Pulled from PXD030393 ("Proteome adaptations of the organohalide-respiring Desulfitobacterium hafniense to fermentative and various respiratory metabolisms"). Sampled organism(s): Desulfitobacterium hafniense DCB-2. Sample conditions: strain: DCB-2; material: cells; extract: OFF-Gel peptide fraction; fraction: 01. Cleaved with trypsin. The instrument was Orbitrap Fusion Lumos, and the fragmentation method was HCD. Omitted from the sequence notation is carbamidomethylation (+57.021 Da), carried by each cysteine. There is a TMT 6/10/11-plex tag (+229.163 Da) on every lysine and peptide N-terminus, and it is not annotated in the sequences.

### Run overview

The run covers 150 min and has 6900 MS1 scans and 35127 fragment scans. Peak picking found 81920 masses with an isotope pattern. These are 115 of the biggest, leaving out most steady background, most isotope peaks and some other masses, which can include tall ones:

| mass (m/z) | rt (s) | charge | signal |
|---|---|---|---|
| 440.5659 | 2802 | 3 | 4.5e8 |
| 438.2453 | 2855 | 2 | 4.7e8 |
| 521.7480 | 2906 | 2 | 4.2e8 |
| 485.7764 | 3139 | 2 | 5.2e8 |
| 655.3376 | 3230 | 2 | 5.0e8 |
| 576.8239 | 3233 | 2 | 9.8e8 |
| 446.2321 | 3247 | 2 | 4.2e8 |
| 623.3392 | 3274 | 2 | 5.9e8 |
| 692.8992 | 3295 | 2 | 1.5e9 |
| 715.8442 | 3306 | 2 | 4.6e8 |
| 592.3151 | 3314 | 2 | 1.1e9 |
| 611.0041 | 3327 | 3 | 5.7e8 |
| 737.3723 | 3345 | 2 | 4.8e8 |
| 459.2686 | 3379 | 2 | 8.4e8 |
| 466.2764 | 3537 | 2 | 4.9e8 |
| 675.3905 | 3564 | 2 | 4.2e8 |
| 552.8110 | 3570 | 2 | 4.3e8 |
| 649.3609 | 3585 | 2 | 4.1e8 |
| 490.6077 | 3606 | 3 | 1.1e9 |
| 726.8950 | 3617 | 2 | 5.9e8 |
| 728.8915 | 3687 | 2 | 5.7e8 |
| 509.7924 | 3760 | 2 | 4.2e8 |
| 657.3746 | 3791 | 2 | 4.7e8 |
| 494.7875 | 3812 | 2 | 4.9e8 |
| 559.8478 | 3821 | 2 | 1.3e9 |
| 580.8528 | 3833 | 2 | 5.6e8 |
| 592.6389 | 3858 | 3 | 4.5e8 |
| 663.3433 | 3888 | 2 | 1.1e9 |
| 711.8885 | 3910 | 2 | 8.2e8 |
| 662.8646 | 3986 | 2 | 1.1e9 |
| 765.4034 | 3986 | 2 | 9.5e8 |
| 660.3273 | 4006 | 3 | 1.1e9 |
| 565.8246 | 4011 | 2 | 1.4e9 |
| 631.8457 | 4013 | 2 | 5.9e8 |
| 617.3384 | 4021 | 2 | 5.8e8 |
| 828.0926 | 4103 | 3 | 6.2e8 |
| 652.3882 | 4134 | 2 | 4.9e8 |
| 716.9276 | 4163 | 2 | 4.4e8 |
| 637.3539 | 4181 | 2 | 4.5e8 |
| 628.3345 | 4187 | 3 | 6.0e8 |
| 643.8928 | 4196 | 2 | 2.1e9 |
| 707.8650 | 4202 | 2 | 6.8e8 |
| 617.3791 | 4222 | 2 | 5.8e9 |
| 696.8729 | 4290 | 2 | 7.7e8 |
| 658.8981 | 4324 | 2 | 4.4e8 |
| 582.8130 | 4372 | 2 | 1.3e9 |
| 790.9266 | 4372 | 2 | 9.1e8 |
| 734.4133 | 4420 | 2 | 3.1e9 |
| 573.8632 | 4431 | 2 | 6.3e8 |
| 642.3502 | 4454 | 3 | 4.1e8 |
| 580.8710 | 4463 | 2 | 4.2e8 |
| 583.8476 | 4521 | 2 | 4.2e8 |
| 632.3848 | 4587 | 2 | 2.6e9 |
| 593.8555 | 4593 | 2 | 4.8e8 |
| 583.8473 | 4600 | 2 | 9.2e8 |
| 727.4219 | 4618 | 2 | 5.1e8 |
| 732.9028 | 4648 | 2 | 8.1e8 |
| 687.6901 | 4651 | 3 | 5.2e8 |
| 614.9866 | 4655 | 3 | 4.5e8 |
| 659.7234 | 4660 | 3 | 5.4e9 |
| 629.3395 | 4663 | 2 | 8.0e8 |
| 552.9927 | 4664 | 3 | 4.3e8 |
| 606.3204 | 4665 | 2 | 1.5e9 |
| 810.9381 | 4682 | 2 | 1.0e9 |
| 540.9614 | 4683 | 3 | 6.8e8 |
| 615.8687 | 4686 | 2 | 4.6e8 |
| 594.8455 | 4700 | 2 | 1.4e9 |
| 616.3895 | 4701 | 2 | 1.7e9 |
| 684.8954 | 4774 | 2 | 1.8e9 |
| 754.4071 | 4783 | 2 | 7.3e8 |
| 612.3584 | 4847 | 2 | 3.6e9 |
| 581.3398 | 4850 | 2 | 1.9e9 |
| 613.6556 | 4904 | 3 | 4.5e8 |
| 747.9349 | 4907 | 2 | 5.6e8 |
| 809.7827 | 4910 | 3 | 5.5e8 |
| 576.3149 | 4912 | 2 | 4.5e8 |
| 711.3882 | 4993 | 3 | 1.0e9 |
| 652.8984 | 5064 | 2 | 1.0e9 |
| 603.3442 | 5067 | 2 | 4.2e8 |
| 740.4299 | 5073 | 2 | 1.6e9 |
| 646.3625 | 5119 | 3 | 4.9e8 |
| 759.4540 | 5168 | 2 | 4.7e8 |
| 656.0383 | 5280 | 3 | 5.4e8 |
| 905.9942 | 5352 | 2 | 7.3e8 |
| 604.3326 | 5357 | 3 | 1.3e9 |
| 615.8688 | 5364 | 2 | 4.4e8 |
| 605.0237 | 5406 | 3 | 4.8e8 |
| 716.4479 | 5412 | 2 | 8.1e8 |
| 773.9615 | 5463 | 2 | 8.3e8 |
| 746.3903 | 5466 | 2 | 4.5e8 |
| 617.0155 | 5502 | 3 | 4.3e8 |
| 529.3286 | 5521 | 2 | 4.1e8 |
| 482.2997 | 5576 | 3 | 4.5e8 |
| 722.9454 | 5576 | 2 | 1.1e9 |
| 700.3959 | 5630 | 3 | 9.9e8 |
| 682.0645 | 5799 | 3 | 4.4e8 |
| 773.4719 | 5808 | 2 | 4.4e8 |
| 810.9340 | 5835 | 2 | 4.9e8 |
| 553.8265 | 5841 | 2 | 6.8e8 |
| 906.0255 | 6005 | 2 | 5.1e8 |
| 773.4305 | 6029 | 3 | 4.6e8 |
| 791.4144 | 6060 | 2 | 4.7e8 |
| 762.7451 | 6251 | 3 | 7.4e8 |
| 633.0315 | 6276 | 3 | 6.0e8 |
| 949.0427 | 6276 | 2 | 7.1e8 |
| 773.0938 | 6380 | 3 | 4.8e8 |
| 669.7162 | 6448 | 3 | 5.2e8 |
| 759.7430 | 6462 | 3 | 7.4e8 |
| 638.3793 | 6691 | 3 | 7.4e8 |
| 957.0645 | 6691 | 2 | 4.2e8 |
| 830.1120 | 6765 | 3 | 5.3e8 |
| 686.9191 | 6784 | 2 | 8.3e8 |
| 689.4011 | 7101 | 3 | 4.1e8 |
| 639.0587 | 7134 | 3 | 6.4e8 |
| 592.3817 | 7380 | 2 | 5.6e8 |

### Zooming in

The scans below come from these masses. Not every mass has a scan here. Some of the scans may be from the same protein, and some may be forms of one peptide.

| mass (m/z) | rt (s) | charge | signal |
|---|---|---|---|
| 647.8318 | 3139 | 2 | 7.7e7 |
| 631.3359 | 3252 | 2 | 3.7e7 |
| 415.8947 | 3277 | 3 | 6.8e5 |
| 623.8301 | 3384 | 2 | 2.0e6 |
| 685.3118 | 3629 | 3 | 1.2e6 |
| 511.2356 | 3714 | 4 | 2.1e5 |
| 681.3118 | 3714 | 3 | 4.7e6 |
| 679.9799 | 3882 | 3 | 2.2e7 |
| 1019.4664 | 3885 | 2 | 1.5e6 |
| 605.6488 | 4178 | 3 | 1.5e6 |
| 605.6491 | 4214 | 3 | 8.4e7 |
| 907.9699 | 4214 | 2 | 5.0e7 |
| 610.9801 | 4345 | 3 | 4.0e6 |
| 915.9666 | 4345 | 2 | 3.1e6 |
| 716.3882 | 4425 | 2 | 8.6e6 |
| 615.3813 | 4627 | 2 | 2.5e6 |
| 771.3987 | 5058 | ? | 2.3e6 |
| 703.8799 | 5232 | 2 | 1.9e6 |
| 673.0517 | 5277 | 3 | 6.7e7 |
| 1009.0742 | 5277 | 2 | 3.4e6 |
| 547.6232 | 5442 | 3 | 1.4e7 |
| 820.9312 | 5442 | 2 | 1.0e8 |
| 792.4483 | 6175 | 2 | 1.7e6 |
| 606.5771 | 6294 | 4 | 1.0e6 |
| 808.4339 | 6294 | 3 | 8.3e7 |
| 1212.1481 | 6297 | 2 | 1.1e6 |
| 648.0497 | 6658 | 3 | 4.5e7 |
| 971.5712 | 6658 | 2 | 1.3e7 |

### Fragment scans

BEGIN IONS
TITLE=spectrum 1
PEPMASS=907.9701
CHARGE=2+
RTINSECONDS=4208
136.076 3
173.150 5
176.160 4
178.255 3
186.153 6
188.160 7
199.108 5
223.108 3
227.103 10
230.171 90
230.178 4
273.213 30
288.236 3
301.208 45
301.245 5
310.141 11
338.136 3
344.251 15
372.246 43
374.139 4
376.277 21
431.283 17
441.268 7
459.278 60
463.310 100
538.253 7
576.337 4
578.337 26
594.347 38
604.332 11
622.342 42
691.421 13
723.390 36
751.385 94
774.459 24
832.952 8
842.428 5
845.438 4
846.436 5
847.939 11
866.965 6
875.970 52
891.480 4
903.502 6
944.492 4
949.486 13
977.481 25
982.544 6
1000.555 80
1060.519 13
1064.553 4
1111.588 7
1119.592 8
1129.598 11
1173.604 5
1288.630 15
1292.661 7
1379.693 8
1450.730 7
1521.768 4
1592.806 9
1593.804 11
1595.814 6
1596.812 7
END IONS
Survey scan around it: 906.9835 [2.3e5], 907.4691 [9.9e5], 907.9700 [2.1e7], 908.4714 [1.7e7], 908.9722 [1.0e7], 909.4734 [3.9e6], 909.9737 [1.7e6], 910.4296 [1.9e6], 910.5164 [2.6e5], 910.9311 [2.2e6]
Marked peaks:
  136.076 imm Y
  199.108 int(EP-CO)
  227.103 int(EP)
  230.171 cleaved tag
  273.213 a1
  301.208 b1
  344.251 a2
  372.246 b2
  374.139 int(PEM(+15.99))
  376.277 y1
  431.283 a3
  441.268 b3-H2O
  459.278 b3
  463.310 y2
  578.337 y3
  594.347 a4
  604.332 b4-H2O
  622.342 b4
  691.421 y4
  723.390 a5
  751.385 b5
  774.459 y5-CH4SO
  875.970 parent-CH4SO(2+)
  903.502 y6-CH4SO
  949.486 y6-H2O
  977.481 b7
  1000.555 y7-CH4SO
  1060.519 b8-CH4SO
  1064.553 y7
  1129.598 y8-CH4SO
  1173.604 b9-CH4SO
  1288.630 b10-CH4SO
  1292.661 y9-CH4SO
  1379.693 y10-CH4SO
  1450.730 y11-CH4SO
Assignment: AASYEPEM(+15.99)IDSK [very high]
Protein: Electron transfer flavoprotein small subunit (Dhaf_2776, B8FX81)

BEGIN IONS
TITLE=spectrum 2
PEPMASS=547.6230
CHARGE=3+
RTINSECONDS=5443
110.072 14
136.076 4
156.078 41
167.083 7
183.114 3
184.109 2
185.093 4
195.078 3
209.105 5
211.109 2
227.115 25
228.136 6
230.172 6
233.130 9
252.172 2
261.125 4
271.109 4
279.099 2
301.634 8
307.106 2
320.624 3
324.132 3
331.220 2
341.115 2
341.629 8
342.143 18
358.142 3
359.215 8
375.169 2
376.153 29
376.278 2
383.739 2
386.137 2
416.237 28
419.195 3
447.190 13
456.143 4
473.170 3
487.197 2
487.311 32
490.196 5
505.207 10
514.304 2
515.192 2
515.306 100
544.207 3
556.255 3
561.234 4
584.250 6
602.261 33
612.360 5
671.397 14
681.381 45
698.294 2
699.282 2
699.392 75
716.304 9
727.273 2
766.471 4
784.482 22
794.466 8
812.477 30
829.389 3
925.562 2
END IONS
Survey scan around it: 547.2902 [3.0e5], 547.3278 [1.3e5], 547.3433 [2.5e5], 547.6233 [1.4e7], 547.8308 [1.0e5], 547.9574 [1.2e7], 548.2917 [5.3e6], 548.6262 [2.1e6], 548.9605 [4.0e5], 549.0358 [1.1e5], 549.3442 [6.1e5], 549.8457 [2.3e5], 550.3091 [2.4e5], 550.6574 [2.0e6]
Marked peaks:
  110.072 imm H
  136.076 imm Y
  156.078 y1
  167.083 int(PS-H2O)
  185.093 int(PS)
  209.105 y2-H2O
  227.115 y2
  228.136 int(IN)
  230.172 cleaved tag
  233.130 int(PY-CO)
  261.125 int(PY)
  279.099 int(YD)
  301.634 y5(2+)
  324.132 y3-H2O
  331.220 a1
  342.143 y3
  359.215 b1
  375.169 int(NPY)
  376.153 int(PYD)
  416.237 b2
  447.190 int(PYDA)
  487.197 y4-H2O
  487.311 a3
  490.196 int(NPYD)
  505.207 y4
  515.306 b3
  584.250 y5-H2O
  602.261 y5
  612.360 b4
  671.397 a5
  681.381 b5-H2O
  698.294 y6-H2O
  699.282 y6-NH3
  699.392 b5
  716.304 y6
  784.482 a6
  794.466 b6-H2O
  812.477 b6
  829.389 y7
  925.562 b7
Assignment: EGVPSIINPYDAH [very high]
Protein: Electron transfer flavoprotein small subunit (Dhaf_2776, B8FX81)

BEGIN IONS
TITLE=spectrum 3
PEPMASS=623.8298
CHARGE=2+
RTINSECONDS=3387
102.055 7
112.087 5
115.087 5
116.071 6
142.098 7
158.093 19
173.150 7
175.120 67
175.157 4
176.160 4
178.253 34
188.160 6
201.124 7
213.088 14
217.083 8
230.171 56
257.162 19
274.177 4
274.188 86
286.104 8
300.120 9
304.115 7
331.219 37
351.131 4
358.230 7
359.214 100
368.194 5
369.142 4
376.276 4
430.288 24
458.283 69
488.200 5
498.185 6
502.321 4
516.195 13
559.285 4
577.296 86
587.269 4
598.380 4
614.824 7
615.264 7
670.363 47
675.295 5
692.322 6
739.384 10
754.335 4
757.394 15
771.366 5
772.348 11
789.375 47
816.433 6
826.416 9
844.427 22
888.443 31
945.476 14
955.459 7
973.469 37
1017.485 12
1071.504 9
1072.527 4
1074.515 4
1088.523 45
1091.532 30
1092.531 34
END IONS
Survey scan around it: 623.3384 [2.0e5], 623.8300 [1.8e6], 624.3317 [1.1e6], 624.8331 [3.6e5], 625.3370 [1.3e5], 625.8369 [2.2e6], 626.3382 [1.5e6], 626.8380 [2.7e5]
Marked peaks:
  102.055 imm E
  112.087 imm R-NH3
  158.093 y1-NH3
  175.120 y1
  213.088 int(PD)
  217.083 int(SE)
  230.171 cleaved tag
  257.162 y2-NH3
  274.188 y2
  286.104 int(SSE-H2O)
  300.120 int(PDS)
  304.115 int(SSE)
  331.219 a1
  359.214 b1
  430.288 a2
  458.283 b2
  516.195 int(PDSSE)
  559.285 y5-H2O
  577.296 y5
  614.824 parent-H2O(2+)
  615.264 int(PDSSEV)
  670.363 b4
  675.295 y6-NH3
  692.322 y6
  739.384 b5-H2O
  757.394 b5
  771.366 y7-H2O
  772.348 y7-NH3
  789.375 y7
  816.433 a6
  826.416 b6-H2O
  844.427 b6
  888.443 y8
  945.476 a7
  955.459 b7-H2O
  973.469 b7
Assignment: Q(+0.98)VPDSSEVR [very high]
Protein: Electron transfer flavoprotein small subunit (Dhaf_2776, B8FX81)

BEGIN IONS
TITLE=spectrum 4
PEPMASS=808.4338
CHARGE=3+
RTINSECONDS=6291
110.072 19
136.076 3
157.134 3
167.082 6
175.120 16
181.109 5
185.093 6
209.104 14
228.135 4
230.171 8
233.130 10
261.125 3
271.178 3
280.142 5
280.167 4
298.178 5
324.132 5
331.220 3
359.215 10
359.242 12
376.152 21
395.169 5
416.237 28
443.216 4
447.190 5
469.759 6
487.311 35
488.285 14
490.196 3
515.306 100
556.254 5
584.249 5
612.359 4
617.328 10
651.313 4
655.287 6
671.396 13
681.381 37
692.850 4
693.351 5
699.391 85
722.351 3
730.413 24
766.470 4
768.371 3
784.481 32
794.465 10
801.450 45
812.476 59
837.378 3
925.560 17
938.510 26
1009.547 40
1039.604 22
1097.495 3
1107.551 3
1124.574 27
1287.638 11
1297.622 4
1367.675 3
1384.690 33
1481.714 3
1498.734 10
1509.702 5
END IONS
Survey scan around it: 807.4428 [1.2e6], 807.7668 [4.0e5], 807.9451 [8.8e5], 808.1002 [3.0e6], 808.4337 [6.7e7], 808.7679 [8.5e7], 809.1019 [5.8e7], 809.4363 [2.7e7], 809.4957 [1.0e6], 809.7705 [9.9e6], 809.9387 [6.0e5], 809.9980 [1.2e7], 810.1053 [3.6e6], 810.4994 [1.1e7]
Against scan 2, this peptide measures about 782.43 Da heavier. Recurring here: that scan's b1, b2, b3, b4, b5, b6 and b7. Shifted by that mass: that scan's y1 to 938.510 (y8 here), y2 to 1009.547 (y9 here), y3 to 1124.574 (y10 here), y4 to 1287.638 (y11 here), y5 to 1384.690 (y12 here).
Marked peaks:
  110.072 imm H
  136.076 imm Y
  167.082 int(PS-H2O)
  175.120 y1
  181.109 int(AH-CO)
  185.093 int(PS)
  209.104 int(AH)
  228.135 int(IN)
  230.171 cleaved tag
  233.130 int(PY-CO)
  261.125 int(PY)
  271.178 y2-NH3
  280.142 int(AHA)
  280.167 int(PSI-H2O)
  298.178 int(PSI)
  324.132 int(DAH)
  331.220 a1
  359.215 b1
  359.242 y3
  376.152 int(PYD)
  395.169 int(DAHA)
  416.237 b2
  443.216 int(ALEE)
  447.190 int(PYDA)
  469.759 y8(2+)
  487.311 a3
  488.285 y4
  490.196 int(NPYD)
  515.306 b3
  584.249 int(PYDAH)
  612.359 b4
  617.328 y5
  655.287 int(PYDAHA)
  671.396 a5
  681.381 b5-H2O
  692.850 y12(2+)
  693.351 y12(2+)+i
  699.391 b5
  730.413 y6
  784.481 a6
  794.465 b6-H2O
  801.450 y7
  812.476 b6
  925.560 b7
  938.510 y8
  1009.547 y9
  1039.604 b8
  1107.551 y10-NH3
  1124.574 y10
  1287.638 y11
  1367.675 y12-NH3
  1384.690 y12
  1481.714 y13-NH3
  1498.734 y13
Assignment: EGVPSIINPYDAHALEEAIR [very high]
Protein: Electron transfer flavoprotein small subunit (Dhaf_2776, B8FX81)

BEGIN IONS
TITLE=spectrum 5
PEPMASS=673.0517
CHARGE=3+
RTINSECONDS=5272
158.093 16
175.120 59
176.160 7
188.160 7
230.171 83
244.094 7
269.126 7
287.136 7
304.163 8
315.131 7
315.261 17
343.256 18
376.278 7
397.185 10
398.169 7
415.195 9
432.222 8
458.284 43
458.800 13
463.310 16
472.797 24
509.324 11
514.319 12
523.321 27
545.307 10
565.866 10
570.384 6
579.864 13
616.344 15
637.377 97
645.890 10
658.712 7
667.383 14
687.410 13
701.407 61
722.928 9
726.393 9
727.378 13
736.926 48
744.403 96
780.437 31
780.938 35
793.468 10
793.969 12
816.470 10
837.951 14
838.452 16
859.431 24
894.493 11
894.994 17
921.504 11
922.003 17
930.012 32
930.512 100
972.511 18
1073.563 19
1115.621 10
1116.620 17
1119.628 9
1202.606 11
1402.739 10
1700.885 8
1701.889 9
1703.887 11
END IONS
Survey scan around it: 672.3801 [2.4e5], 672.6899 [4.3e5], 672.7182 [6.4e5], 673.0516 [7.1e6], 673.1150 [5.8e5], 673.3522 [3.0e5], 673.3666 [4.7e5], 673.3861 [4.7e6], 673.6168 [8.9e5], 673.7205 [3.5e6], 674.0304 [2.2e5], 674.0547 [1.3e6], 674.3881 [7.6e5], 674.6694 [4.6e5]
Marked peaks:
  158.093 y1-NH3
  175.120 y1
  230.171 cleaved tag
  244.094 int(DQ)
  287.136 y2-NH3
  304.163 y2
  315.131 int(DQA)
  315.261 a1
  343.256 b1
  415.195 y3-NH3
  432.222 y3
  458.284 b2
  472.797 b4(2+)
  514.319 b5-H2O(2+)
  523.321 b5(2+)
  545.307 y4
  579.864 b6(2+)
  616.344 y5
  637.377 b7(2+)
  667.383 parent-NH3(3+)
  701.407 b8(2+)
  726.393 y6-H2O
  727.378 y6-NH3
  736.926 b9(2+)
  744.403 y6
  780.437 y11(2+)
  780.938 y11(2+)+i
  793.468 b10(2+)
  793.969 b10(2+)+i
  837.951 y12(2+)
  838.452 y12(2+)+i
  859.431 y7
  972.511 y8
  1073.563 y9
  1202.606 y10
Assignment: IDKETIDQALQER [very high]
Protein: Chorismate synthase (aroC, B8FQ92)

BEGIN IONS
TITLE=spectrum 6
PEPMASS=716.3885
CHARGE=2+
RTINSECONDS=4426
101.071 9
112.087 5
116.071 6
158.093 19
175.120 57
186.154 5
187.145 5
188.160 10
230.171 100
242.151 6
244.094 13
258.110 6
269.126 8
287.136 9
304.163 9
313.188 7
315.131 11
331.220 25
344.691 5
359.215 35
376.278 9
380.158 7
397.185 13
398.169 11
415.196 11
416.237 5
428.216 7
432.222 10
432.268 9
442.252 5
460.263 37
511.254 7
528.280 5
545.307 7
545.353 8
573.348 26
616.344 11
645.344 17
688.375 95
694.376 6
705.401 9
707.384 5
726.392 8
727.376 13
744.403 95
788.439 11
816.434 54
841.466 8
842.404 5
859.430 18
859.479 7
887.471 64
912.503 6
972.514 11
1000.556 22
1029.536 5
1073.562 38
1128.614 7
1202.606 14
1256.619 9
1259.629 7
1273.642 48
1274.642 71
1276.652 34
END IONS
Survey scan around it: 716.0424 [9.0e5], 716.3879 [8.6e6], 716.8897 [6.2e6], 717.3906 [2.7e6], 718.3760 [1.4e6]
Against scan 5, this peptide measures about 585.37 Da lighter. Recurring here: that scan's y2, y3, y4, y5, y6, y7, y8 and y9.
Marked peaks:
  101.071 imm Q
  112.087 imm R-NH3
  158.093 y1-NH3
  175.120 y1
  230.171 cleaved tag
  242.151 int(LQ)
  244.094 int(DQ)
  258.110 int(QE)
  287.136 y2-NH3
  304.163 y2
  313.188 int(QAL)
  315.131 int(DQA)
  331.220 a1
  359.215 b1
  415.196 y3-NH3
  428.216 int(IDQA)
  432.222 y3
  432.268 a2
  442.252 b2-H2O
  460.263 b2
  528.280 y4-NH3
  545.307 y4
  545.353 a3
  573.348 b3
  616.344 y5
  688.375 b4
  707.384 parent-H2O(2+)
  726.392 y6-H2O
  727.376 y6-NH3
  744.403 y6
  788.439 a5
  816.434 b5
  842.404 y7-NH3
  859.430 y7
  859.479 a6
  887.471 b6
  972.514 y8
  1000.556 b7
  1073.562 y9
  1128.614 b8
Assignment: ETIDQALQER [very high]
Protein: Chorismate synthase (aroC, B8FQ92)

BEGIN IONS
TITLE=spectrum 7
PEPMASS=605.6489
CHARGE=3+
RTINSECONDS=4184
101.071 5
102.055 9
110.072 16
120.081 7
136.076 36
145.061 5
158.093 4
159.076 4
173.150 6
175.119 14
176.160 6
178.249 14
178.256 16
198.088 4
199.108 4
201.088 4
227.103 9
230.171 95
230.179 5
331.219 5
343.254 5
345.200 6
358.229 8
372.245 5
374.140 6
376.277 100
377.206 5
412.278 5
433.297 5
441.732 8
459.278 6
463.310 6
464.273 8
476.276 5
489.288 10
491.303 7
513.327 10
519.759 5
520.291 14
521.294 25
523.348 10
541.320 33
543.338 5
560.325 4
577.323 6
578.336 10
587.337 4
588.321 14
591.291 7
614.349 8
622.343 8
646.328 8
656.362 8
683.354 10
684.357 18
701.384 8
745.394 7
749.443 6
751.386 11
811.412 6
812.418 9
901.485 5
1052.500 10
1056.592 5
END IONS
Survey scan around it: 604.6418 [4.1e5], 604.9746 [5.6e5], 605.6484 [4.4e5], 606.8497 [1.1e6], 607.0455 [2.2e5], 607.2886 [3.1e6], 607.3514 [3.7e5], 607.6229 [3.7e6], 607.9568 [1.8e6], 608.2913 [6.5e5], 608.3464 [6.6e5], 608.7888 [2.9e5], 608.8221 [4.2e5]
Same neutral mass as scan 1, in a different charge state and at about the same time. Shared peaks include that scan's b2, b3, b4, b5, y1, y2 and y3.
Marked peaks:
  102.055 imm E
  136.076 imm Y
  230.171 cleaved tag
  372.245 b2
  374.140 int(PEM(+15.99))
  376.277 y1
  459.278 b3
  463.310 y2
  560.325 y3-H2O
  578.336 y3
  622.343 b4
  751.386 b5
Assignment: AASYEPEM(+15.99)IDSK [very high]
Protein: Electron transfer flavoprotein small subunit (Dhaf_2776, B8FX81)

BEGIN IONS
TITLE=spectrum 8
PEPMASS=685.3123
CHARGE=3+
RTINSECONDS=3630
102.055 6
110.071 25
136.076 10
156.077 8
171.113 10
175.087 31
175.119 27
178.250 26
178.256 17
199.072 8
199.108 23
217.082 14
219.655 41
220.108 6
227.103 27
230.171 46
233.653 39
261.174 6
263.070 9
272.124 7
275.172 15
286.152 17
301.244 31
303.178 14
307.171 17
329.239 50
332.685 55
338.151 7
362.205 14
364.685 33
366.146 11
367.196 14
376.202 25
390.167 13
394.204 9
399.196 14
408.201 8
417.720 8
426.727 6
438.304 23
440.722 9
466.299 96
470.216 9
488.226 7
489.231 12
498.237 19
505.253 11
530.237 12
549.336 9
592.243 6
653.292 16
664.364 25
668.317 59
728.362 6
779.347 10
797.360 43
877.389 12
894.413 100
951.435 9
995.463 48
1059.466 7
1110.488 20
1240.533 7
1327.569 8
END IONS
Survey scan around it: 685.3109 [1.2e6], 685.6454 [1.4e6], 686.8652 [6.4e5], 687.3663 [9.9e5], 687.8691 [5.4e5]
Marked peaks:
  102.055 imm E
  110.071 imm H
  136.076 imm Y
  171.113 int(TP-CO)
  175.119 y1
  199.072 int(SE-H2O)
  199.108 int(TP)
  217.082 int(SE)
  227.103 int(PE)
  230.171 cleaved tag
  233.653 b2(2+)
  263.070 int(M(+15.99)D)
  286.152 y2-NH3
  301.244 a1
  303.178 y2
  307.171 b3(2+)
  329.239 b1
  338.151 int(YW(+15.99)-CO)
  364.685 b4(2+)
  366.146 int(YW(+15.99))
  390.167 int(PEY)
  399.196 b5-H2O(2+)
  408.201 b5(2+)
  438.304 a2
  466.299 b2
  488.226 y3-NH3
  489.231 y7-H2O(2+)
  498.237 y7(2+)
  505.253 y3
  530.237 b7(2+)
  549.336 b3-CH4SO
  592.243 int(PEYW(+15.99))
  664.364 b4-CH4SO
  668.317 y4
  728.362 b4
  779.347 y5-H2O
  797.360 y5
  877.389 y6-NH3
  894.413 y6
  995.463 y7
  1059.466 b7
  1110.488 y8
Assignment: VHM(+15.99)DSEDTPEYW(+15.99)QR [high]
Protein: Chorismate synthase (aroC, B8FQ92)

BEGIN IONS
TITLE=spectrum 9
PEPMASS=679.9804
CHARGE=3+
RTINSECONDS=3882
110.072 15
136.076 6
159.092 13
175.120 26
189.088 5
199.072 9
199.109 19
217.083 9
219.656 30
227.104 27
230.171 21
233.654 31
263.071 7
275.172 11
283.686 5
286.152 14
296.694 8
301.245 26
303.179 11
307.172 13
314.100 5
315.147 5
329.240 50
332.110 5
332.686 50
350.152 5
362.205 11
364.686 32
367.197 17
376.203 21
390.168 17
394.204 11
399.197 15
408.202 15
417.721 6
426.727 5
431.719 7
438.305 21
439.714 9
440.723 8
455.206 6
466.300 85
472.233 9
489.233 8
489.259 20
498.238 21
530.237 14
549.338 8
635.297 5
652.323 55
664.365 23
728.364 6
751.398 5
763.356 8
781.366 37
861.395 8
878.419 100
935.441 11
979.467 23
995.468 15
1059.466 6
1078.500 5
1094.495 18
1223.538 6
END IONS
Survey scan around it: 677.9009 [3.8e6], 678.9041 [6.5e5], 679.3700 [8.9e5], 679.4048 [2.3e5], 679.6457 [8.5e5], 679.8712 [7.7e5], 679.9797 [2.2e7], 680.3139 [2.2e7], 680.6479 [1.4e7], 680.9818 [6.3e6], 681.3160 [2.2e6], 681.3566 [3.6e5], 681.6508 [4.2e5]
Relative to scan 8, this peptide measures about 16.00 Da lighter. Recurring here: that scan's b3(2+), b4, b4(2+), b5(2+), b7, b7(2+), y1 and y2. Shifted by that mass: that scan's y3 to 489.259, y4 to 652.323, y5 to 781.366, y6 to 878.419, y7 to 979.467.
Marked peaks:
  110.072 imm H
  136.076 imm Y
  159.092 imm W
  175.120 y1
  189.088 int(SE-CO)
  199.072 int(SE-H2O)
  199.109 int(TP)
  217.083 int(SE)
  227.104 int(PE)
  230.171 cleaved tag
  233.654 b2(2+)
  263.071 int(M(+15.99)D)
  286.152 y2-NH3
  301.245 a1
  303.179 y2
  307.172 b3(2+)
  314.100 int(DSE-H2O)
  315.147 int(WQ)
  329.240 b1
  332.110 int(DSE)
  350.152 int(YW)
  364.686 b4(2+)
  390.168 int(PEY)
  399.197 b5-H2O(2+)
  408.202 b5(2+)
  438.305 a2
  439.714 y6(2+)
  466.300 b2
  472.233 y3-NH3
  489.259 y3
  530.237 b7(2+)
  549.338 b3-CH4SO
  635.297 y4-NH3
  652.323 y4
  664.365 b4-CH4SO
  728.364 b4
  751.398 b5-CH4SO
  763.356 y5-H2O
  781.366 y5
  861.395 y6-NH3
  878.419 y6
  979.467 y7
  995.468 b7-CH4SO
  1059.466 b7
  1094.495 y8
  1223.538 y9
Assignment: VHM(+15.99)DSEDTPEYWQR [very high]
Protein: Chorismate synthase (aroC, B8FQ92)

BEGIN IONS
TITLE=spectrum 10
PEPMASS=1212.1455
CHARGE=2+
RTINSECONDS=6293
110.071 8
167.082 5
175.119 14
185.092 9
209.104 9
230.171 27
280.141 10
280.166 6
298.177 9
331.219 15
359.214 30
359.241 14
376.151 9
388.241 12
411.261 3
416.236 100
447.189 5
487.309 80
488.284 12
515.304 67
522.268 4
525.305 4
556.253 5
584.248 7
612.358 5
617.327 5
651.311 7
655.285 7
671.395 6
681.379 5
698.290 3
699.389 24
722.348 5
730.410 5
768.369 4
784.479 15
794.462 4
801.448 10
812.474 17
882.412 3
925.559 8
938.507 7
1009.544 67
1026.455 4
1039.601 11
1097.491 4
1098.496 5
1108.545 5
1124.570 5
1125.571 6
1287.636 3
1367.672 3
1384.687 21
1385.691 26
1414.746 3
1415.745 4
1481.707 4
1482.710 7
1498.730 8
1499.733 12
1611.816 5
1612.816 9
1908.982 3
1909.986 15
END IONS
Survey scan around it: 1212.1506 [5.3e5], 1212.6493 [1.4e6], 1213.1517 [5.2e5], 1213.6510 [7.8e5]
The same neutral mass as scan 4, in a different charge state and at about the same time. The peaks in common include that scan's y6, y7, y8, y9, y10, y11, y12 and y13.
Marked peaks:
  110.071 imm H
  167.082 int(PS-H2O)
  175.119 y1
  185.092 int(PS)
  209.104 int(AH)
  230.171 cleaved tag
  280.141 int(AHA)
  280.166 int(PSI-H2O)
  298.177 int(PSI)
  331.219 a1
  359.214 b1
  359.241 y3
  376.151 int(PYD)
  388.241 a2
  411.261 int(PSII)
  416.236 b2
  447.189 int(PYDA)
  487.309 a3
  488.284 y4
  515.304 b3
  525.305 int(PSIIN)
  584.248 int(PYDAH)
  612.358 b4
  617.327 y5
  655.285 int(PYDAHA)
  671.395 a5
  681.379 b5-H2O
  699.389 b5
  730.410 y6
  784.479 a6
  794.462 b6-H2O
  801.448 y7
  812.474 b6
  925.559 b7
  938.507 y8
  1009.544 y9
  1039.601 b8
  1124.570 y10
  1125.571 y10+i
  1287.636 y11
  1367.672 y12-NH3
  1384.687 y12
  1385.691 y12+i
  1414.746 b11
  1415.745 b11+i
  1481.707 y13-NH3
  1482.710 y13-NH3+i
  1498.730 y13
  1499.733 y13+i
  1611.816 y14
  1908.982 y17
Assignment: EGVPSIINPYDAHALEEAIR [very high]
Protein: Electron transfer flavoprotein small subunit (Dhaf_2776, B8FX81)

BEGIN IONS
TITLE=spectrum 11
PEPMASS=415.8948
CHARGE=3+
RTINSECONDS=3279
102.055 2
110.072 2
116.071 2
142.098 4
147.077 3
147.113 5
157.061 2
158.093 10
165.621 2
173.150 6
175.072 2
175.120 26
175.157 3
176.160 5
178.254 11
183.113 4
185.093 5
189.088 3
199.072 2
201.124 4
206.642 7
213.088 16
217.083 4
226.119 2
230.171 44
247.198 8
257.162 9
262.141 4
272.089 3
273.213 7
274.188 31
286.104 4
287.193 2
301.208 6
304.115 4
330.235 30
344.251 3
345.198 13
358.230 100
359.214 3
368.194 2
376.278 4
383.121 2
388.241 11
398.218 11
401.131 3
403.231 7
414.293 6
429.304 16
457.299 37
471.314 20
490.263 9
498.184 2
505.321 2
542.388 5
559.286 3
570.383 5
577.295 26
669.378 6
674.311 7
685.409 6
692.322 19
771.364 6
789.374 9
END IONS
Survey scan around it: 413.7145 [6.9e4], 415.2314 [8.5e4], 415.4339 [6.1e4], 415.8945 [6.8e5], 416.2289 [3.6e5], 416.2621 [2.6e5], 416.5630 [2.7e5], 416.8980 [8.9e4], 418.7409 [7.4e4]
Compared with scan 3, this peptide measures about 0.98 Da lighter. Shared peaks include that scan's y1, y2, y5, y6 and y7. Shifted by that mass: scan 3's b1 to 358.230, b2 to 457.299, b4 to 669.378.
Marked peaks:
  102.055 imm E
  147.077 int(SS-CO)
  157.061 int(SS-H2O)
  158.093 y1-NH3
  175.072 int(SS)
  175.120 y1
  185.093 int(PD-CO)
  189.088 int(SE-CO)
  199.072 int(SE-H2O)
  213.088 int(PD)
  217.083 int(SE)
  230.171 cleaved tag
  257.162 y2-NH3
  274.188 y2
  286.104 int(SSE-H2O)
  304.115 int(SSE)
  330.235 a1
  358.230 b1
  403.231 y3
  429.304 a2
  457.299 b2
  490.263 y4
  559.286 y5-H2O
  577.295 y5
  669.378 b4
  674.311 y6-H2O
  692.322 y6
  771.364 y7-H2O
  789.374 y7
Assignment: QVPDSSEVR [very high]
Protein: Electron transfer flavoprotein small subunit (Dhaf_2776, B8FX81)

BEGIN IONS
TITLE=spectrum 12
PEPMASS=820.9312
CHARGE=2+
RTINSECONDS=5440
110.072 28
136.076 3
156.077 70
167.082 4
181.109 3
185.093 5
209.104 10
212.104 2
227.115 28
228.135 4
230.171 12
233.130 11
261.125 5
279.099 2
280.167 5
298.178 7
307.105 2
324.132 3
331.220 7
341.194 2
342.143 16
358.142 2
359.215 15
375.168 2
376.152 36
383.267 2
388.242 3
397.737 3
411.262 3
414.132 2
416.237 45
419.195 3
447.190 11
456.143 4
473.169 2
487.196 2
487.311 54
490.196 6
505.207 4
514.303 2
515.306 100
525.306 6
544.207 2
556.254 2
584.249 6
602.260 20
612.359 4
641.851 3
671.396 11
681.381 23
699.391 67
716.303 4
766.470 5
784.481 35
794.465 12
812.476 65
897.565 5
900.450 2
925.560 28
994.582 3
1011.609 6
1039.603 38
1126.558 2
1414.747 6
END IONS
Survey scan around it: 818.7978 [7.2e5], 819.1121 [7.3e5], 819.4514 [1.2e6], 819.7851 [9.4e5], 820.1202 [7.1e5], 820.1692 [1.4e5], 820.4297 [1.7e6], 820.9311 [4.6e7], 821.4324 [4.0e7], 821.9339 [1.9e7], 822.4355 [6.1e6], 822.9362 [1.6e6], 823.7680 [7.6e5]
The same neutral mass as scan 2, in a different charge state and at about the same time. Recurring here: that scan's b6, b7, y1, y2, y3, y4, y5 and y6.
Marked peaks:
  110.072 imm H
  136.076 imm Y
  156.077 y1
  167.082 int(PS-H2O)
  185.093 int(PS)
  209.104 y2-H2O
  212.104 int(NP)
  227.115 y2
  228.135 int(IN)
  230.171 cleaved tag
  233.130 int(PY-CO)
  261.125 int(PY)
  279.099 int(YD)
  280.167 int(PSI-H2O)
  298.178 int(PSI)
  324.132 y3-H2O
  331.220 a1
  342.143 y3
  359.215 b1
  375.168 int(NPY)
  376.152 int(PYD)
  388.242 a2
  411.262 int(PSII)
  416.237 b2
  447.190 int(PYDA)
  487.196 y4-H2O
  487.311 a3
  490.196 int(NPYD)
  505.207 y4
  515.306 b3
  525.306 int(PSIIN)
  584.249 y5-H2O
  602.260 y5
  612.359 b4
  671.396 a5
  681.381 b5-H2O
  699.391 b5
  716.303 y6
  784.481 a6
  794.465 b6-H2O
  812.476 b6
  897.565 a7
  925.560 b7
  1011.609 a8
  1039.603 b8
  1126.558 y10
  1414.747 b11
Assignment: EGVPSIINPYDAH [very high]
Protein: Electron transfer flavoprotein small subunit (Dhaf_2776, B8FX81)

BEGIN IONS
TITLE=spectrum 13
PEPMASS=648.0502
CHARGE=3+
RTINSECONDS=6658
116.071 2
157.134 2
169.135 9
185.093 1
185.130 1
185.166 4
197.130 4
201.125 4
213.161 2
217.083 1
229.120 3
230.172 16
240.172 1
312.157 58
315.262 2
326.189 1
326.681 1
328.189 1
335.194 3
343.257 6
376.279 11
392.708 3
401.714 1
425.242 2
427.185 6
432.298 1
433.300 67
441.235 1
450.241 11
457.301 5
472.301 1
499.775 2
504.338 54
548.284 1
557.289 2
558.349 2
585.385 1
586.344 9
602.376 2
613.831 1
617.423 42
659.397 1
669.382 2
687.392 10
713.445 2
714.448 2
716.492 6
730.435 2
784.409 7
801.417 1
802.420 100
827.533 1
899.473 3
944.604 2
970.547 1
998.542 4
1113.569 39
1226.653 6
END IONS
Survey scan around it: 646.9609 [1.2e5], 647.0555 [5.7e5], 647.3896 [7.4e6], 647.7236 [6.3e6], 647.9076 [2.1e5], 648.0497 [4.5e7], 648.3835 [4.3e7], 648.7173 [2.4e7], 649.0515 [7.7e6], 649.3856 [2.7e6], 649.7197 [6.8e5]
Marked peaks:
  157.134 int(LA-CO)
  169.135 int(PV-CO)
  185.130 int(LA)
  185.166 int(LV-CO)
  197.130 int(PV)
  201.125 int(DL-CO)
  213.161 int(LV)
  217.083 int(TD)
  229.120 int(DL)
  230.172 cleaved tag
  312.157 int(DPV)
  315.262 a1
  328.189 int(VDL)
  343.257 b1
  376.279 y1
  425.242 int(PVDL)
  427.185 int(DPVD)
  433.300 y2
  457.301 b2
  504.338 y3
  558.349 a3
  586.344 b3
  617.423 y4
  659.397 a4
  669.382 b4-H2O
  687.392 b4
  716.492 y5
  784.409 b5-H2O
  802.420 b5
  899.473 b6
  944.604 y7
  970.547 a7
  998.542 b7
  1113.569 b8
  1226.653 b9
Assignment: INETDPVDLVLAGK [very high]
Protein: Electron transfer flavoprotein small subunit (Dhaf_2776, B8FX81)

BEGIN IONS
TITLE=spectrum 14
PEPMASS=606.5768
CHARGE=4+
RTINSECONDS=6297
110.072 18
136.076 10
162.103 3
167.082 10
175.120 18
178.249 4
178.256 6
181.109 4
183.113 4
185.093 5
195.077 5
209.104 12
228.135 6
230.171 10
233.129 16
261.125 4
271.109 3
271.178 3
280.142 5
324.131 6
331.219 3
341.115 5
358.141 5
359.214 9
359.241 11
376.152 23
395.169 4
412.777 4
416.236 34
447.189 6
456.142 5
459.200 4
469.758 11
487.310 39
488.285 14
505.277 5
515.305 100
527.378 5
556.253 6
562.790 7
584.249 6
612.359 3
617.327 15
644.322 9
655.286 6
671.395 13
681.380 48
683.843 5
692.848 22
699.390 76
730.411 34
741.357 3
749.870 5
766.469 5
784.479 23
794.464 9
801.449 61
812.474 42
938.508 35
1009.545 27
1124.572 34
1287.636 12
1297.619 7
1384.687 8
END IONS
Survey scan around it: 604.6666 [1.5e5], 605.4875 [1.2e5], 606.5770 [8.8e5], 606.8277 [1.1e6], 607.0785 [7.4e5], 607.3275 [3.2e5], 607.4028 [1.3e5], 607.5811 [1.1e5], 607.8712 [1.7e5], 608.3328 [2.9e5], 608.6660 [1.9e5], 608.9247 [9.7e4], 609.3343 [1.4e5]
The same neutral mass as scan 4, in a different charge state and at about the same time. The peaks in common include that scan's y7, y8, y8(2+), y9, y10, y11, y12 and y12(2+).
Marked peaks:
  110.072 imm H
  136.076 imm Y
  167.082 int(PS-H2O)
  175.120 y1
  181.109 int(AH-CO)
  185.093 int(PS)
  209.104 int(AH)
  228.135 int(IN)
  230.171 cleaved tag
  233.129 int(PY-CO)
  261.125 int(PY)
  271.178 y2-NH3
  280.142 int(AHA)
  324.131 int(DAH)
  331.219 a1
  359.214 b1
  359.241 y3
  376.152 int(PYD)
  395.169 int(DAHA)
  416.236 b2
  447.189 int(PYDA)
  469.758 y8(2+)
  487.310 a3
  488.285 y4
  505.277 y9(2+)
  515.305 b3
  562.790 y10(2+)
  584.249 int(PYDAH)
  612.359 b4
  617.327 y5
  644.322 y11(2+)
  655.286 int(PYDAHA)
  671.395 a5
  681.380 b5-H2O
  683.843 y12-H2O(2+)
  692.848 y12(2+)
  699.390 b5
  730.411 y6
  741.357 y13-NH3(2+)
  749.870 y13(2+)
  784.479 a6
  794.464 b6-H2O
  801.449 y7
  812.474 b6
  938.508 y8
  1009.545 y9
  1124.572 y10
  1287.636 y11
  1384.687 y12
Assignment: EGVPSIINPYDAHALEEAIR [very high]
Protein: Electron transfer flavoprotein small subunit (Dhaf_2776, B8FX81)

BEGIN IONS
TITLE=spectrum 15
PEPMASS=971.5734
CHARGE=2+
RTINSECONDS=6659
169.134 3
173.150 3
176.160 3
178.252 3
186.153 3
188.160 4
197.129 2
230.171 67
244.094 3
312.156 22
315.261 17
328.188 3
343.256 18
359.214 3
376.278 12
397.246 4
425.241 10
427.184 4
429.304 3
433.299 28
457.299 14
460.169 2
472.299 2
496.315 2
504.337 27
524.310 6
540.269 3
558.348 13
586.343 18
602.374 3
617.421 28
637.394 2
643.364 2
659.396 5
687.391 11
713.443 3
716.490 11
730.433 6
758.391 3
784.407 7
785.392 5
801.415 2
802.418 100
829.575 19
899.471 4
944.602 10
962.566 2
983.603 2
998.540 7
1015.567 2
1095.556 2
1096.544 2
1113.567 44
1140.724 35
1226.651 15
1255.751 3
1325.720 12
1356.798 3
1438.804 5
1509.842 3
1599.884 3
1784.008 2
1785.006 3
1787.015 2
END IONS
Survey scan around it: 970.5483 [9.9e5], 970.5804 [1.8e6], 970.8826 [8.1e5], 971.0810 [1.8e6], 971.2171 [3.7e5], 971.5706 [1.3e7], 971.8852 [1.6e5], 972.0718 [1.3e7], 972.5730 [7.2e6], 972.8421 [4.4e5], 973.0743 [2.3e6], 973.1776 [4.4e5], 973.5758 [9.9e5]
Same neutral mass as scan 13, at another charge and at about the same time. The peaks in common include that scan's b8, b9, y1, y2, y3, y4, y5 and y7.
Marked peaks:
  169.134 int(PV-CO)
  197.129 int(PV)
  230.171 cleaved tag
  244.094 int(NE)
  312.156 int(DPV)
  315.261 a1
  328.188 int(VDL)
  343.256 b1
  376.278 y1
  425.241 int(PVDL)
  427.184 int(DPVD)
  429.304 a2
  433.299 y2
  457.299 b2
  460.169 int(NETD)
  504.337 y3
  524.310 int(PVDLV)
  558.348 a3
  586.343 b3
  617.421 y4
  637.394 int(PVDLVL)
  659.396 a4
  687.391 b4
  716.490 y5
  784.407 b5-H2O
  785.392 b5-NH3
  802.418 b5
  829.575 y6
  899.471 b6
  944.602 y7
  962.566 parent-H2O(2+)
  998.540 b7
  1095.556 b8-H2O
  1096.544 b8-NH3
  1113.567 b8
  1140.724 y9
  1226.651 b9
  1255.751 y10
  1325.720 b10
  1356.798 y11
  1438.804 b11
  1509.842 b12
  1599.884 y13
Assignment: INETDPVDLVLAGK [very high]
Protein: Electron transfer flavoprotein small subunit (Dhaf_2776, B8FX81)

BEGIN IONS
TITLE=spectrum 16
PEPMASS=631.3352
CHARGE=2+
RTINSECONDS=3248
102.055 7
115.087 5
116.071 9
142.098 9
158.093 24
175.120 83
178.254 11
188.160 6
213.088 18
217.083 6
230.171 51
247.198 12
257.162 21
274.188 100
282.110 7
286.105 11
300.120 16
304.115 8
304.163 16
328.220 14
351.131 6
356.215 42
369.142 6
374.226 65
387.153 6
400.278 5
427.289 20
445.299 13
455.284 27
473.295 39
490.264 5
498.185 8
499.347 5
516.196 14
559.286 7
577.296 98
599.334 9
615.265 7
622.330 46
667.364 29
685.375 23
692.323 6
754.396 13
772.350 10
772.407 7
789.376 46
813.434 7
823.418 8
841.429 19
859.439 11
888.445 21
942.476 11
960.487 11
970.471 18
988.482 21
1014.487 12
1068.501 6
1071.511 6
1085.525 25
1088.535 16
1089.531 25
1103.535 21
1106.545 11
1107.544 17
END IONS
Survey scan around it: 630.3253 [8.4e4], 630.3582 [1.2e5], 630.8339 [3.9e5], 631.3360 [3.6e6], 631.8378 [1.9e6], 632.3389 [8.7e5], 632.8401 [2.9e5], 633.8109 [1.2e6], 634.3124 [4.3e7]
Marked peaks: no ion series assigned
Assignment: no reliable match

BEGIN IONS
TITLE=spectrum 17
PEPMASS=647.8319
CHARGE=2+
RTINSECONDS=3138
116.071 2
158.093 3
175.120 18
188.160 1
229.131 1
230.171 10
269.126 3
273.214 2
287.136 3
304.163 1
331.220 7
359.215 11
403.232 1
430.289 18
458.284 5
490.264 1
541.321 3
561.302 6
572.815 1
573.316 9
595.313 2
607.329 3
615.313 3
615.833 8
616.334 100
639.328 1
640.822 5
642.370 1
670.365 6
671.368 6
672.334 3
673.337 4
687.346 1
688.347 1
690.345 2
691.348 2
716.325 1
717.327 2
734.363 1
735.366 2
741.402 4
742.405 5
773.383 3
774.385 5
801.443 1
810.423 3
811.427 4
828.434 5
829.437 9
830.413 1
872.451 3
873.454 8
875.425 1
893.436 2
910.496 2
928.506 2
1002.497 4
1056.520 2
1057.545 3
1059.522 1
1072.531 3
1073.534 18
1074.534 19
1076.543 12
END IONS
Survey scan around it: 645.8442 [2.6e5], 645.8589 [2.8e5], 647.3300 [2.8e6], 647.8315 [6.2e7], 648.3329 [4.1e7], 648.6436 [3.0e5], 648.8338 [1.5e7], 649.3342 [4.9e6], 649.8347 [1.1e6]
Marked peaks:
  158.093 y1-NH3
  175.120 y1
  230.171 cleaved tag
  287.136 y2-NH3
  304.163 y2
  331.220 a1
  359.215 b1
  403.232 y3
  430.289 a2
  458.284 b2
  490.264 y4
  541.321 b3-CH4SO
  561.302 y5
  615.833 parent-CH4SO(2+)
  670.365 b4-CH4SO
  672.334 y6-H2O
  690.345 y6
  734.363 b4
  741.402 b5-CH4SO
  773.383 y7-CH4SO
  828.434 b6-CH4SO
  872.451 y8-CH4SO
Assignment: EVM(+15.99)EASVER [very high]
Protein: Chorismate synthase (aroC, B8FQ92)

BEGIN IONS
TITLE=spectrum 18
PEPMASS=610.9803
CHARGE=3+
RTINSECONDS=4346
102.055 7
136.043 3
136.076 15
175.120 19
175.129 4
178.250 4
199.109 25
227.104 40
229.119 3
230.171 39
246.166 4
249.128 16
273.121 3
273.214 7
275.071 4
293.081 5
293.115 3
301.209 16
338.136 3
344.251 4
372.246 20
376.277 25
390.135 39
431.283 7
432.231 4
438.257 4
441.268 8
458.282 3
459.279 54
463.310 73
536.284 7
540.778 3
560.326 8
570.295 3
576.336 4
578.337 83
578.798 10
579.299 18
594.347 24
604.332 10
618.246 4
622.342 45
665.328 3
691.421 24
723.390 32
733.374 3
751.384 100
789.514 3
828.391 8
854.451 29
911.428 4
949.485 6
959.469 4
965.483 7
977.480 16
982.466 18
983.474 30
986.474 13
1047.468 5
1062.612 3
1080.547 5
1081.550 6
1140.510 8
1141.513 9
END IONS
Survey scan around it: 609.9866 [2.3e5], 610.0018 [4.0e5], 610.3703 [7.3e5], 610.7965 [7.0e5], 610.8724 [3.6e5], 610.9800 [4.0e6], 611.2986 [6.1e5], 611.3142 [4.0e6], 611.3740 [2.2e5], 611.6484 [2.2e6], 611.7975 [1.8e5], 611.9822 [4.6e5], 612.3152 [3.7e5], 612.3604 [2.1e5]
Relative to scan 1, this peptide measures about 15.99 Da heavier. Shared peaks include that scan's b3, b4, b5, b7, y1, y2, y3 and y4. Shifted by that mass: that scan's y7 to 1080.547.
Marked peaks:
  102.055 imm E
  136.076 imm Y
  199.109 int(EP-CO)
  227.104 int(EP)
  229.119 int(ID)
  230.171 cleaved tag
  273.214 a1
  275.071 int(EM(+31.99)-H2O)
  293.081 int(EM(+31.99))
  293.115 int(YE)
  301.209 b1
  344.251 a2
  372.246 b2
  376.277 y1
  390.135 int(PEM(+31.99))
  431.283 a3
  441.268 b3-H2O
  459.279 b3
  463.310 y2
  540.778 y7(2+)
  560.326 y3-H2O
  578.337 y3
  594.347 a4
  604.332 b4-H2O
  618.246 int(PEM(+31.99)ID)
  622.342 b4
  691.421 y4
  723.390 a5
  733.374 b5-H2O
  751.384 b5
  854.451 y5
  949.485 a7
  959.469 b7-H2O
  965.483 y6-H2O
  977.480 b7
  1080.547 y7
  1081.550 y7+i
  1140.510 b8
  1141.513 b8+i
Assignment: AASYEPEM(+31.99)IDSK [high]
Protein: Electron transfer flavoprotein small subunit (Dhaf_2776, B8FX81)

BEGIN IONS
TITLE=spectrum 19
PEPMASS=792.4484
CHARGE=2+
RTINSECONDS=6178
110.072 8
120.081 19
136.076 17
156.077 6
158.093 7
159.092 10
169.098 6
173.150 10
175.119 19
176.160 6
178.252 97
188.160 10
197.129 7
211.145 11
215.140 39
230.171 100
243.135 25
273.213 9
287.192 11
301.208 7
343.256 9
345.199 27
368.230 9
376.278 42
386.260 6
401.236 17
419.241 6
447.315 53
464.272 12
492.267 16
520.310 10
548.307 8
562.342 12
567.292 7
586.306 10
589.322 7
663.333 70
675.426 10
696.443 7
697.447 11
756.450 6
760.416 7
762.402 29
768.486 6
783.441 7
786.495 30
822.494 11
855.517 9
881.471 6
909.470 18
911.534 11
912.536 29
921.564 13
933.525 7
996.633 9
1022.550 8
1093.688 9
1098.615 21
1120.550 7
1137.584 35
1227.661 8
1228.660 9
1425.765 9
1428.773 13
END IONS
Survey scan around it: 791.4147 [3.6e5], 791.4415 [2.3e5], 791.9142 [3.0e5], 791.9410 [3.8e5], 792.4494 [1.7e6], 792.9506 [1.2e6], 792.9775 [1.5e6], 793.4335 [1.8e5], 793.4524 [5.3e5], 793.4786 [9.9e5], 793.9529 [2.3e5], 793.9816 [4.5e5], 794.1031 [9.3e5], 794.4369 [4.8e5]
Marked peaks:
  120.081 imm F
  230.171 cleaved tag
  287.192 b1
  376.278 y1
  401.236 b2
  447.315 y2
  520.310 a3
  548.307 b3
  562.342 y3
  663.333 b4
  675.426 y4
  762.402 b5
  783.441 parent-H2O(2+)
  822.494 y5
  881.471 a6
  909.470 b6
  921.564 y6
  1022.550 b7
  1120.550 b8-NH3
  1137.584 b8
Assignment: GNFDVFLDAK [very high]
Protein: histidine kinase (Dhaf_1741, B8FPX3)
Apparently also in the isolation window: DFPPLPAEIK (2+, m/z 792.98): b2 492.267, b3 589.322, y5 786.495, y7 996.633, y8 1093.688

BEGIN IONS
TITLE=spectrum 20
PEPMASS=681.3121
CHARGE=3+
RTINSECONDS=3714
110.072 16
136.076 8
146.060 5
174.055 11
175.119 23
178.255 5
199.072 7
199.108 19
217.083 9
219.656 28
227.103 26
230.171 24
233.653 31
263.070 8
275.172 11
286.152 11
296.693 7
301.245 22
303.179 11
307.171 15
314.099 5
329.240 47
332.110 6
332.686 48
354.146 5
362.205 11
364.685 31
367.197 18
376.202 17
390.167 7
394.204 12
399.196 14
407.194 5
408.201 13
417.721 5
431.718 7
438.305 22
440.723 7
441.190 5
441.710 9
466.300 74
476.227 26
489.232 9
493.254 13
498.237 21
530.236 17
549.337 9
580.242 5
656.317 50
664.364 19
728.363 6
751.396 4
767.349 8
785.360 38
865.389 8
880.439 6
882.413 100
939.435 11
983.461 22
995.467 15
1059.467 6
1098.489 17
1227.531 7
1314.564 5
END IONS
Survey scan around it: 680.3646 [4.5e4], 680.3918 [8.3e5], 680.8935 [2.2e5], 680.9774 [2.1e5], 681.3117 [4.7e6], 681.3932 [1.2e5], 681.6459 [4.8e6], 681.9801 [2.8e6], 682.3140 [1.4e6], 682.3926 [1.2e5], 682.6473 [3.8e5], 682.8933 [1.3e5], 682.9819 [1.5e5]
Against scan 9, this peptide measures about 4.00 Da heavier. Recurring here: that scan's b3(2+), b4, b4(2+), b5(2+), b7, b7(2+), y1 and y2. Moved by the same mass, divided by the ion's charge: scan 9's y3 to 493.254, y4 to 656.317, y5 to 785.360, y6 to 882.413, y6(2+) to 441.710.
Marked peaks:
  110.072 imm H
  136.076 imm Y
  175.119 y1
  199.072 int(SE-H2O)
  199.108 int(TP)
  217.083 int(SE)
  227.103 int(PE)
  230.171 cleaved tag
  233.653 b2(2+)
  263.070 int(M(+15.99)D)
  286.152 y2-NH3
  301.245 a1
  303.179 y2
  307.171 b3(2+)
  314.099 int(DSE-H2O)
  329.240 b1
  332.110 int(DSE)
  354.146 int(YW(+3.99))
  364.685 b4(2+)
  390.167 int(PEY)
  399.196 b5-H2O(2+)
  408.201 b5(2+)
  438.305 a2
  441.710 y6(2+)
  466.300 b2
  476.227 y3-NH3
  493.254 y3
  530.236 b7(2+)
  549.337 b3-CH4SO
  580.242 int(PEYW(+3.99))
  656.317 y4
  664.364 b4-CH4SO
  728.363 b4
  751.396 b5-CH4SO
  767.349 y5-H2O
  785.360 y5
  865.389 y6-NH3
  880.439 b6-CH4SO
  882.413 y6
  983.461 y7
  995.467 b7-CH4SO
  1059.467 b7
  1098.489 y8
  1227.531 y9
  1314.564 y10
Assignment: VHM(+15.99)DSEDTPEYW(+3.99)QR [high]
Protein: Chorismate synthase (aroC, B8FQ92)

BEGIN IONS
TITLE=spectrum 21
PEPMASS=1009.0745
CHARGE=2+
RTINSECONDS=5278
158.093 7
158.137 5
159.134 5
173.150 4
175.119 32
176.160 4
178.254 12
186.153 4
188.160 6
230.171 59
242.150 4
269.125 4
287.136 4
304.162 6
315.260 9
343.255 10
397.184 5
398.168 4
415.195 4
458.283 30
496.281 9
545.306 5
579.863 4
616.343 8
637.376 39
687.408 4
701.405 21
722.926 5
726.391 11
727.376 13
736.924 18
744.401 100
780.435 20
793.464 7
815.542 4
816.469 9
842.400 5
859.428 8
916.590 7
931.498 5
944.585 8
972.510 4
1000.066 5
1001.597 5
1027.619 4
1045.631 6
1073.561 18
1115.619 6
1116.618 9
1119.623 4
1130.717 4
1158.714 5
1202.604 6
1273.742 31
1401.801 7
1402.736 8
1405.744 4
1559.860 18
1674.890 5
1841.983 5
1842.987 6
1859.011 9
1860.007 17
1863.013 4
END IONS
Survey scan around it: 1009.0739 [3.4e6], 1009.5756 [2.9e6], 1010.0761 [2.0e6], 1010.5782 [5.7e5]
The same neutral mass as scan 5, in a different charge state and at about the same time. The peaks in common include scan 5's y4, y5, y6, y7, y8, y9, y10 and y11(2+).
Marked peaks:
  158.093 y1-NH3
  175.119 y1
  230.171 cleaved tag
  242.150 int(LQ)
  287.136 y2-NH3
  304.162 y2
  315.260 a1
  343.255 b1
  415.195 y3-NH3
  458.283 b2
  545.306 y4
  579.863 b6(2+)
  616.343 y5
  637.376 b7(2+)
  701.405 b8(2+)
  726.391 y6-H2O
  727.376 y6-NH3
  736.924 b9(2+)
  744.401 y6
  780.435 y11(2+)
  793.464 b10(2+)
  815.542 b3
  842.400 y7-NH3
  859.428 y7
  916.590 a4
  944.585 b4
  972.510 y8
  1000.066 parent-H2O(2+)
  1027.619 b5-H2O
  1045.631 b5
  1073.561 y9
  1130.717 a6
  1158.714 b6
  1202.604 y10
  1273.742 b7
  1401.801 b8
  1559.860 y11
  1674.890 y12
Assignment: IDKETIDQALQER [very high]
Protein: Chorismate synthase (aroC, B8FQ92)

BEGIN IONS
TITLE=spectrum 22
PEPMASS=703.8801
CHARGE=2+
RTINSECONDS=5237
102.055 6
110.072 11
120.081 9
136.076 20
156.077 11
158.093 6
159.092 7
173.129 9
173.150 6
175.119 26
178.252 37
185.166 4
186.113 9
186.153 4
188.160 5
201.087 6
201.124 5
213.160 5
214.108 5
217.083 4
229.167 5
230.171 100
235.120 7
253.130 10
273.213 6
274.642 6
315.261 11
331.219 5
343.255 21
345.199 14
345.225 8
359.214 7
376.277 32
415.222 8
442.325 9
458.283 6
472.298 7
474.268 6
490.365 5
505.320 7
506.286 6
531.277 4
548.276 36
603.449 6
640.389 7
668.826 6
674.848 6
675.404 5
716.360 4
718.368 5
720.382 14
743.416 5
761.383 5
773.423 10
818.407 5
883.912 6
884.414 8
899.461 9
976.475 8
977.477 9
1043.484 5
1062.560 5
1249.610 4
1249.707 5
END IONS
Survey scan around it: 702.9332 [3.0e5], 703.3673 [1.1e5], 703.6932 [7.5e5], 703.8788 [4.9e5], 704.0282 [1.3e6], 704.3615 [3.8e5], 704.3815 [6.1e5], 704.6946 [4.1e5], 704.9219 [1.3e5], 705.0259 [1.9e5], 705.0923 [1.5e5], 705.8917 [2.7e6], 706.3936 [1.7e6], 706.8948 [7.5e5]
Marked peaks:
  102.055 imm E
  159.092 imm W
  230.171 cleaved tag
  345.199 b1
  376.277 y1
  505.320 y2
  531.277 b2
  716.360 b4
  1062.560 y6
Assignment: DWANWEK [high]
Protein: Chorismate synthase (aroC, B8FQ92)

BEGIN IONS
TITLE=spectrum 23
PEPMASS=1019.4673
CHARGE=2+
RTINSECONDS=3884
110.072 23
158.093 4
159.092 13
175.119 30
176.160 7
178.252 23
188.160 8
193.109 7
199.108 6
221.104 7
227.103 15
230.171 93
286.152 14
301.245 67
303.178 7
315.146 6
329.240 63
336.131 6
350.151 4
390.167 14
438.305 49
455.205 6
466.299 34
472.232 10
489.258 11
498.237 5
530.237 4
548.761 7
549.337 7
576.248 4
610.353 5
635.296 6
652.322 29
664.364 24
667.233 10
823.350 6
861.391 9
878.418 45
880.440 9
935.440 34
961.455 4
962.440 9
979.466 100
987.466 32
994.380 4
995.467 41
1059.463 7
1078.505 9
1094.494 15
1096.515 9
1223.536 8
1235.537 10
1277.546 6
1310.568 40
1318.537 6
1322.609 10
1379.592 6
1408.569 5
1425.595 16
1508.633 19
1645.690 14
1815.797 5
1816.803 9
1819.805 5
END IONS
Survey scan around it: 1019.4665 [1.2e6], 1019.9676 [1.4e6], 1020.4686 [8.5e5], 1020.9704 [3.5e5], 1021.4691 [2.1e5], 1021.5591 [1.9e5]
The same neutral mass as scan 9, at another charge and at about the same time. Recurring here: scan 9's y1, y2, y3, y4, y6, y7, y8 and y9.
Marked peaks:
  110.072 imm H
  158.093 y1-NH3
  159.092 imm W
  175.119 y1
  199.108 int(TP)
  227.103 int(PE)
  230.171 cleaved tag
  286.152 y2-NH3
  301.245 a1
  303.178 y2
  315.146 int(WQ)
  329.240 b1
  350.151 int(YW)
  390.167 int(PEY)
  438.305 a2
  466.299 b2
  472.232 y3-NH3
  489.258 y3
  530.237 b7(2+)
  549.337 b3-CH4SO
  576.248 int(PEYW)
  635.296 y4-NH3
  652.322 y4
  664.364 b4-CH4SO
  861.391 y6-NH3
  878.418 y6
  880.440 b6-CH4SO
  961.455 y7-H2O
  962.440 y7-NH3
  979.466 y7
  987.466 parent-CH4SO(2+)
  995.467 b7-CH4SO
  1059.463 b7
  1094.494 y8
  1096.515 b8-CH4SO
  1223.536 y9
  1310.568 y10
  1322.609 b10-CH4SO
  1408.569 y11-NH3
  1425.595 y11
  1508.633 y12-CH4SO
  1645.690 y13-CH4SO
Assignment: VHM(+15.99)DSEDTPEYWQR [very high]
Protein: Chorismate synthase (aroC, B8FQ92)

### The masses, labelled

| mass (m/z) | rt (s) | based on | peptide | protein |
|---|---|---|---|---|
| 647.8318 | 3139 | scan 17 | EVM(+15.99)EASVER | aroC |
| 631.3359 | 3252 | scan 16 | no label | - |
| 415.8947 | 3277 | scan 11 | QVPDSSEVR | Electron transfer flavoprotein small subunit (B8FX81) |
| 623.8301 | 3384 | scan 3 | Q(+0.98)VPDSSEVR | Electron transfer flavoprotein small subunit (B8FX81) |
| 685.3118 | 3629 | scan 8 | VHM(+15.99)DSEDTPEYW(+15.99)QR | aroC |
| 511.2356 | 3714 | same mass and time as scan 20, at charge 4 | VHM(+15.99)DSEDTPEYW(+3.99)QR | aroC |
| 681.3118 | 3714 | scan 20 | VHM(+15.99)DSEDTPEYW(+3.99)QR | aroC |
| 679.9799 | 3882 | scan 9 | VHM(+15.99)DSEDTPEYWQR | aroC |
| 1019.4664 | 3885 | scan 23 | VHM(+15.99)DSEDTPEYWQR | aroC |
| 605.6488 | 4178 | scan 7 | AASYEPEM(+15.99)IDSK | Electron transfer flavoprotein small subunit (B8FX81) |
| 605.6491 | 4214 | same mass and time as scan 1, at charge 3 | AASYEPEM(+15.99)IDSK | Electron transfer flavoprotein small subunit (B8FX81) |
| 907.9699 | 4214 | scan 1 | AASYEPEM(+15.99)IDSK | Electron transfer flavoprotein small subunit (B8FX81) |
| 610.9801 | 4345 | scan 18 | AASYEPEM(+31.99)IDSK | Electron transfer flavoprotein small subunit (B8FX81) |
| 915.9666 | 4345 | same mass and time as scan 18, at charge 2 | AASYEPEM(+31.99)IDSK | Electron transfer flavoprotein small subunit (B8FX81) |
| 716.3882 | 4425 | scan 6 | ETIDQALQER | aroC |
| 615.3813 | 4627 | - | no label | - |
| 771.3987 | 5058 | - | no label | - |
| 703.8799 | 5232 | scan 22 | DWANWEK | aroC |
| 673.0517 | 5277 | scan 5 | IDKETIDQALQER | aroC |
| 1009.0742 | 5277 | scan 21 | IDKETIDQALQER | aroC |
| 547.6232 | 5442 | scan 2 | EGVPSIINPYDAH | Electron transfer flavoprotein small subunit (B8FX81) |
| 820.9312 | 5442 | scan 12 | EGVPSIINPYDAH | Electron transfer flavoprotein small subunit (B8FX81) |
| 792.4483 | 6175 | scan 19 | GNFDVFLDAK | histidine kinase (B8FPX3) |
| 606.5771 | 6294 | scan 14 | EGVPSIINPYDAHALEEAIR | Electron transfer flavoprotein small subunit (B8FX81) |
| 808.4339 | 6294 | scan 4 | EGVPSIINPYDAHALEEAIR | Electron transfer flavoprotein small subunit (B8FX81) |
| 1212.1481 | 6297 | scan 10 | EGVPSIINPYDAHALEEAIR | Electron transfer flavoprotein small subunit (B8FX81) |
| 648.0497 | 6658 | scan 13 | INETDPVDLVLAGK | Electron transfer flavoprotein small subunit (B8FX81) |
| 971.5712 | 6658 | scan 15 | INETDPVDLVLAGK | Electron transfer flavoprotein small subunit (B8FX81) |

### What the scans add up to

- Scans 1, 2, 3, 4, 7, 10, 11, 12, 13, 14, 15 and 18: 5 peptides of Electron transfer flavoprotein small subunit (Dhaf_2776, B8FX81). These scans cover residues 9-17, 28-47, 108-121 and 199-210 of its 277 residues.
- Scans 5, 6, 8, 9, 17, 20, 21, 22 and 23: 5 peptides of Chorismate synthase (aroC, B8FQ92). These scans cover residues 27-39, 80-86, 164-177 and 323-331 of its 382 residues.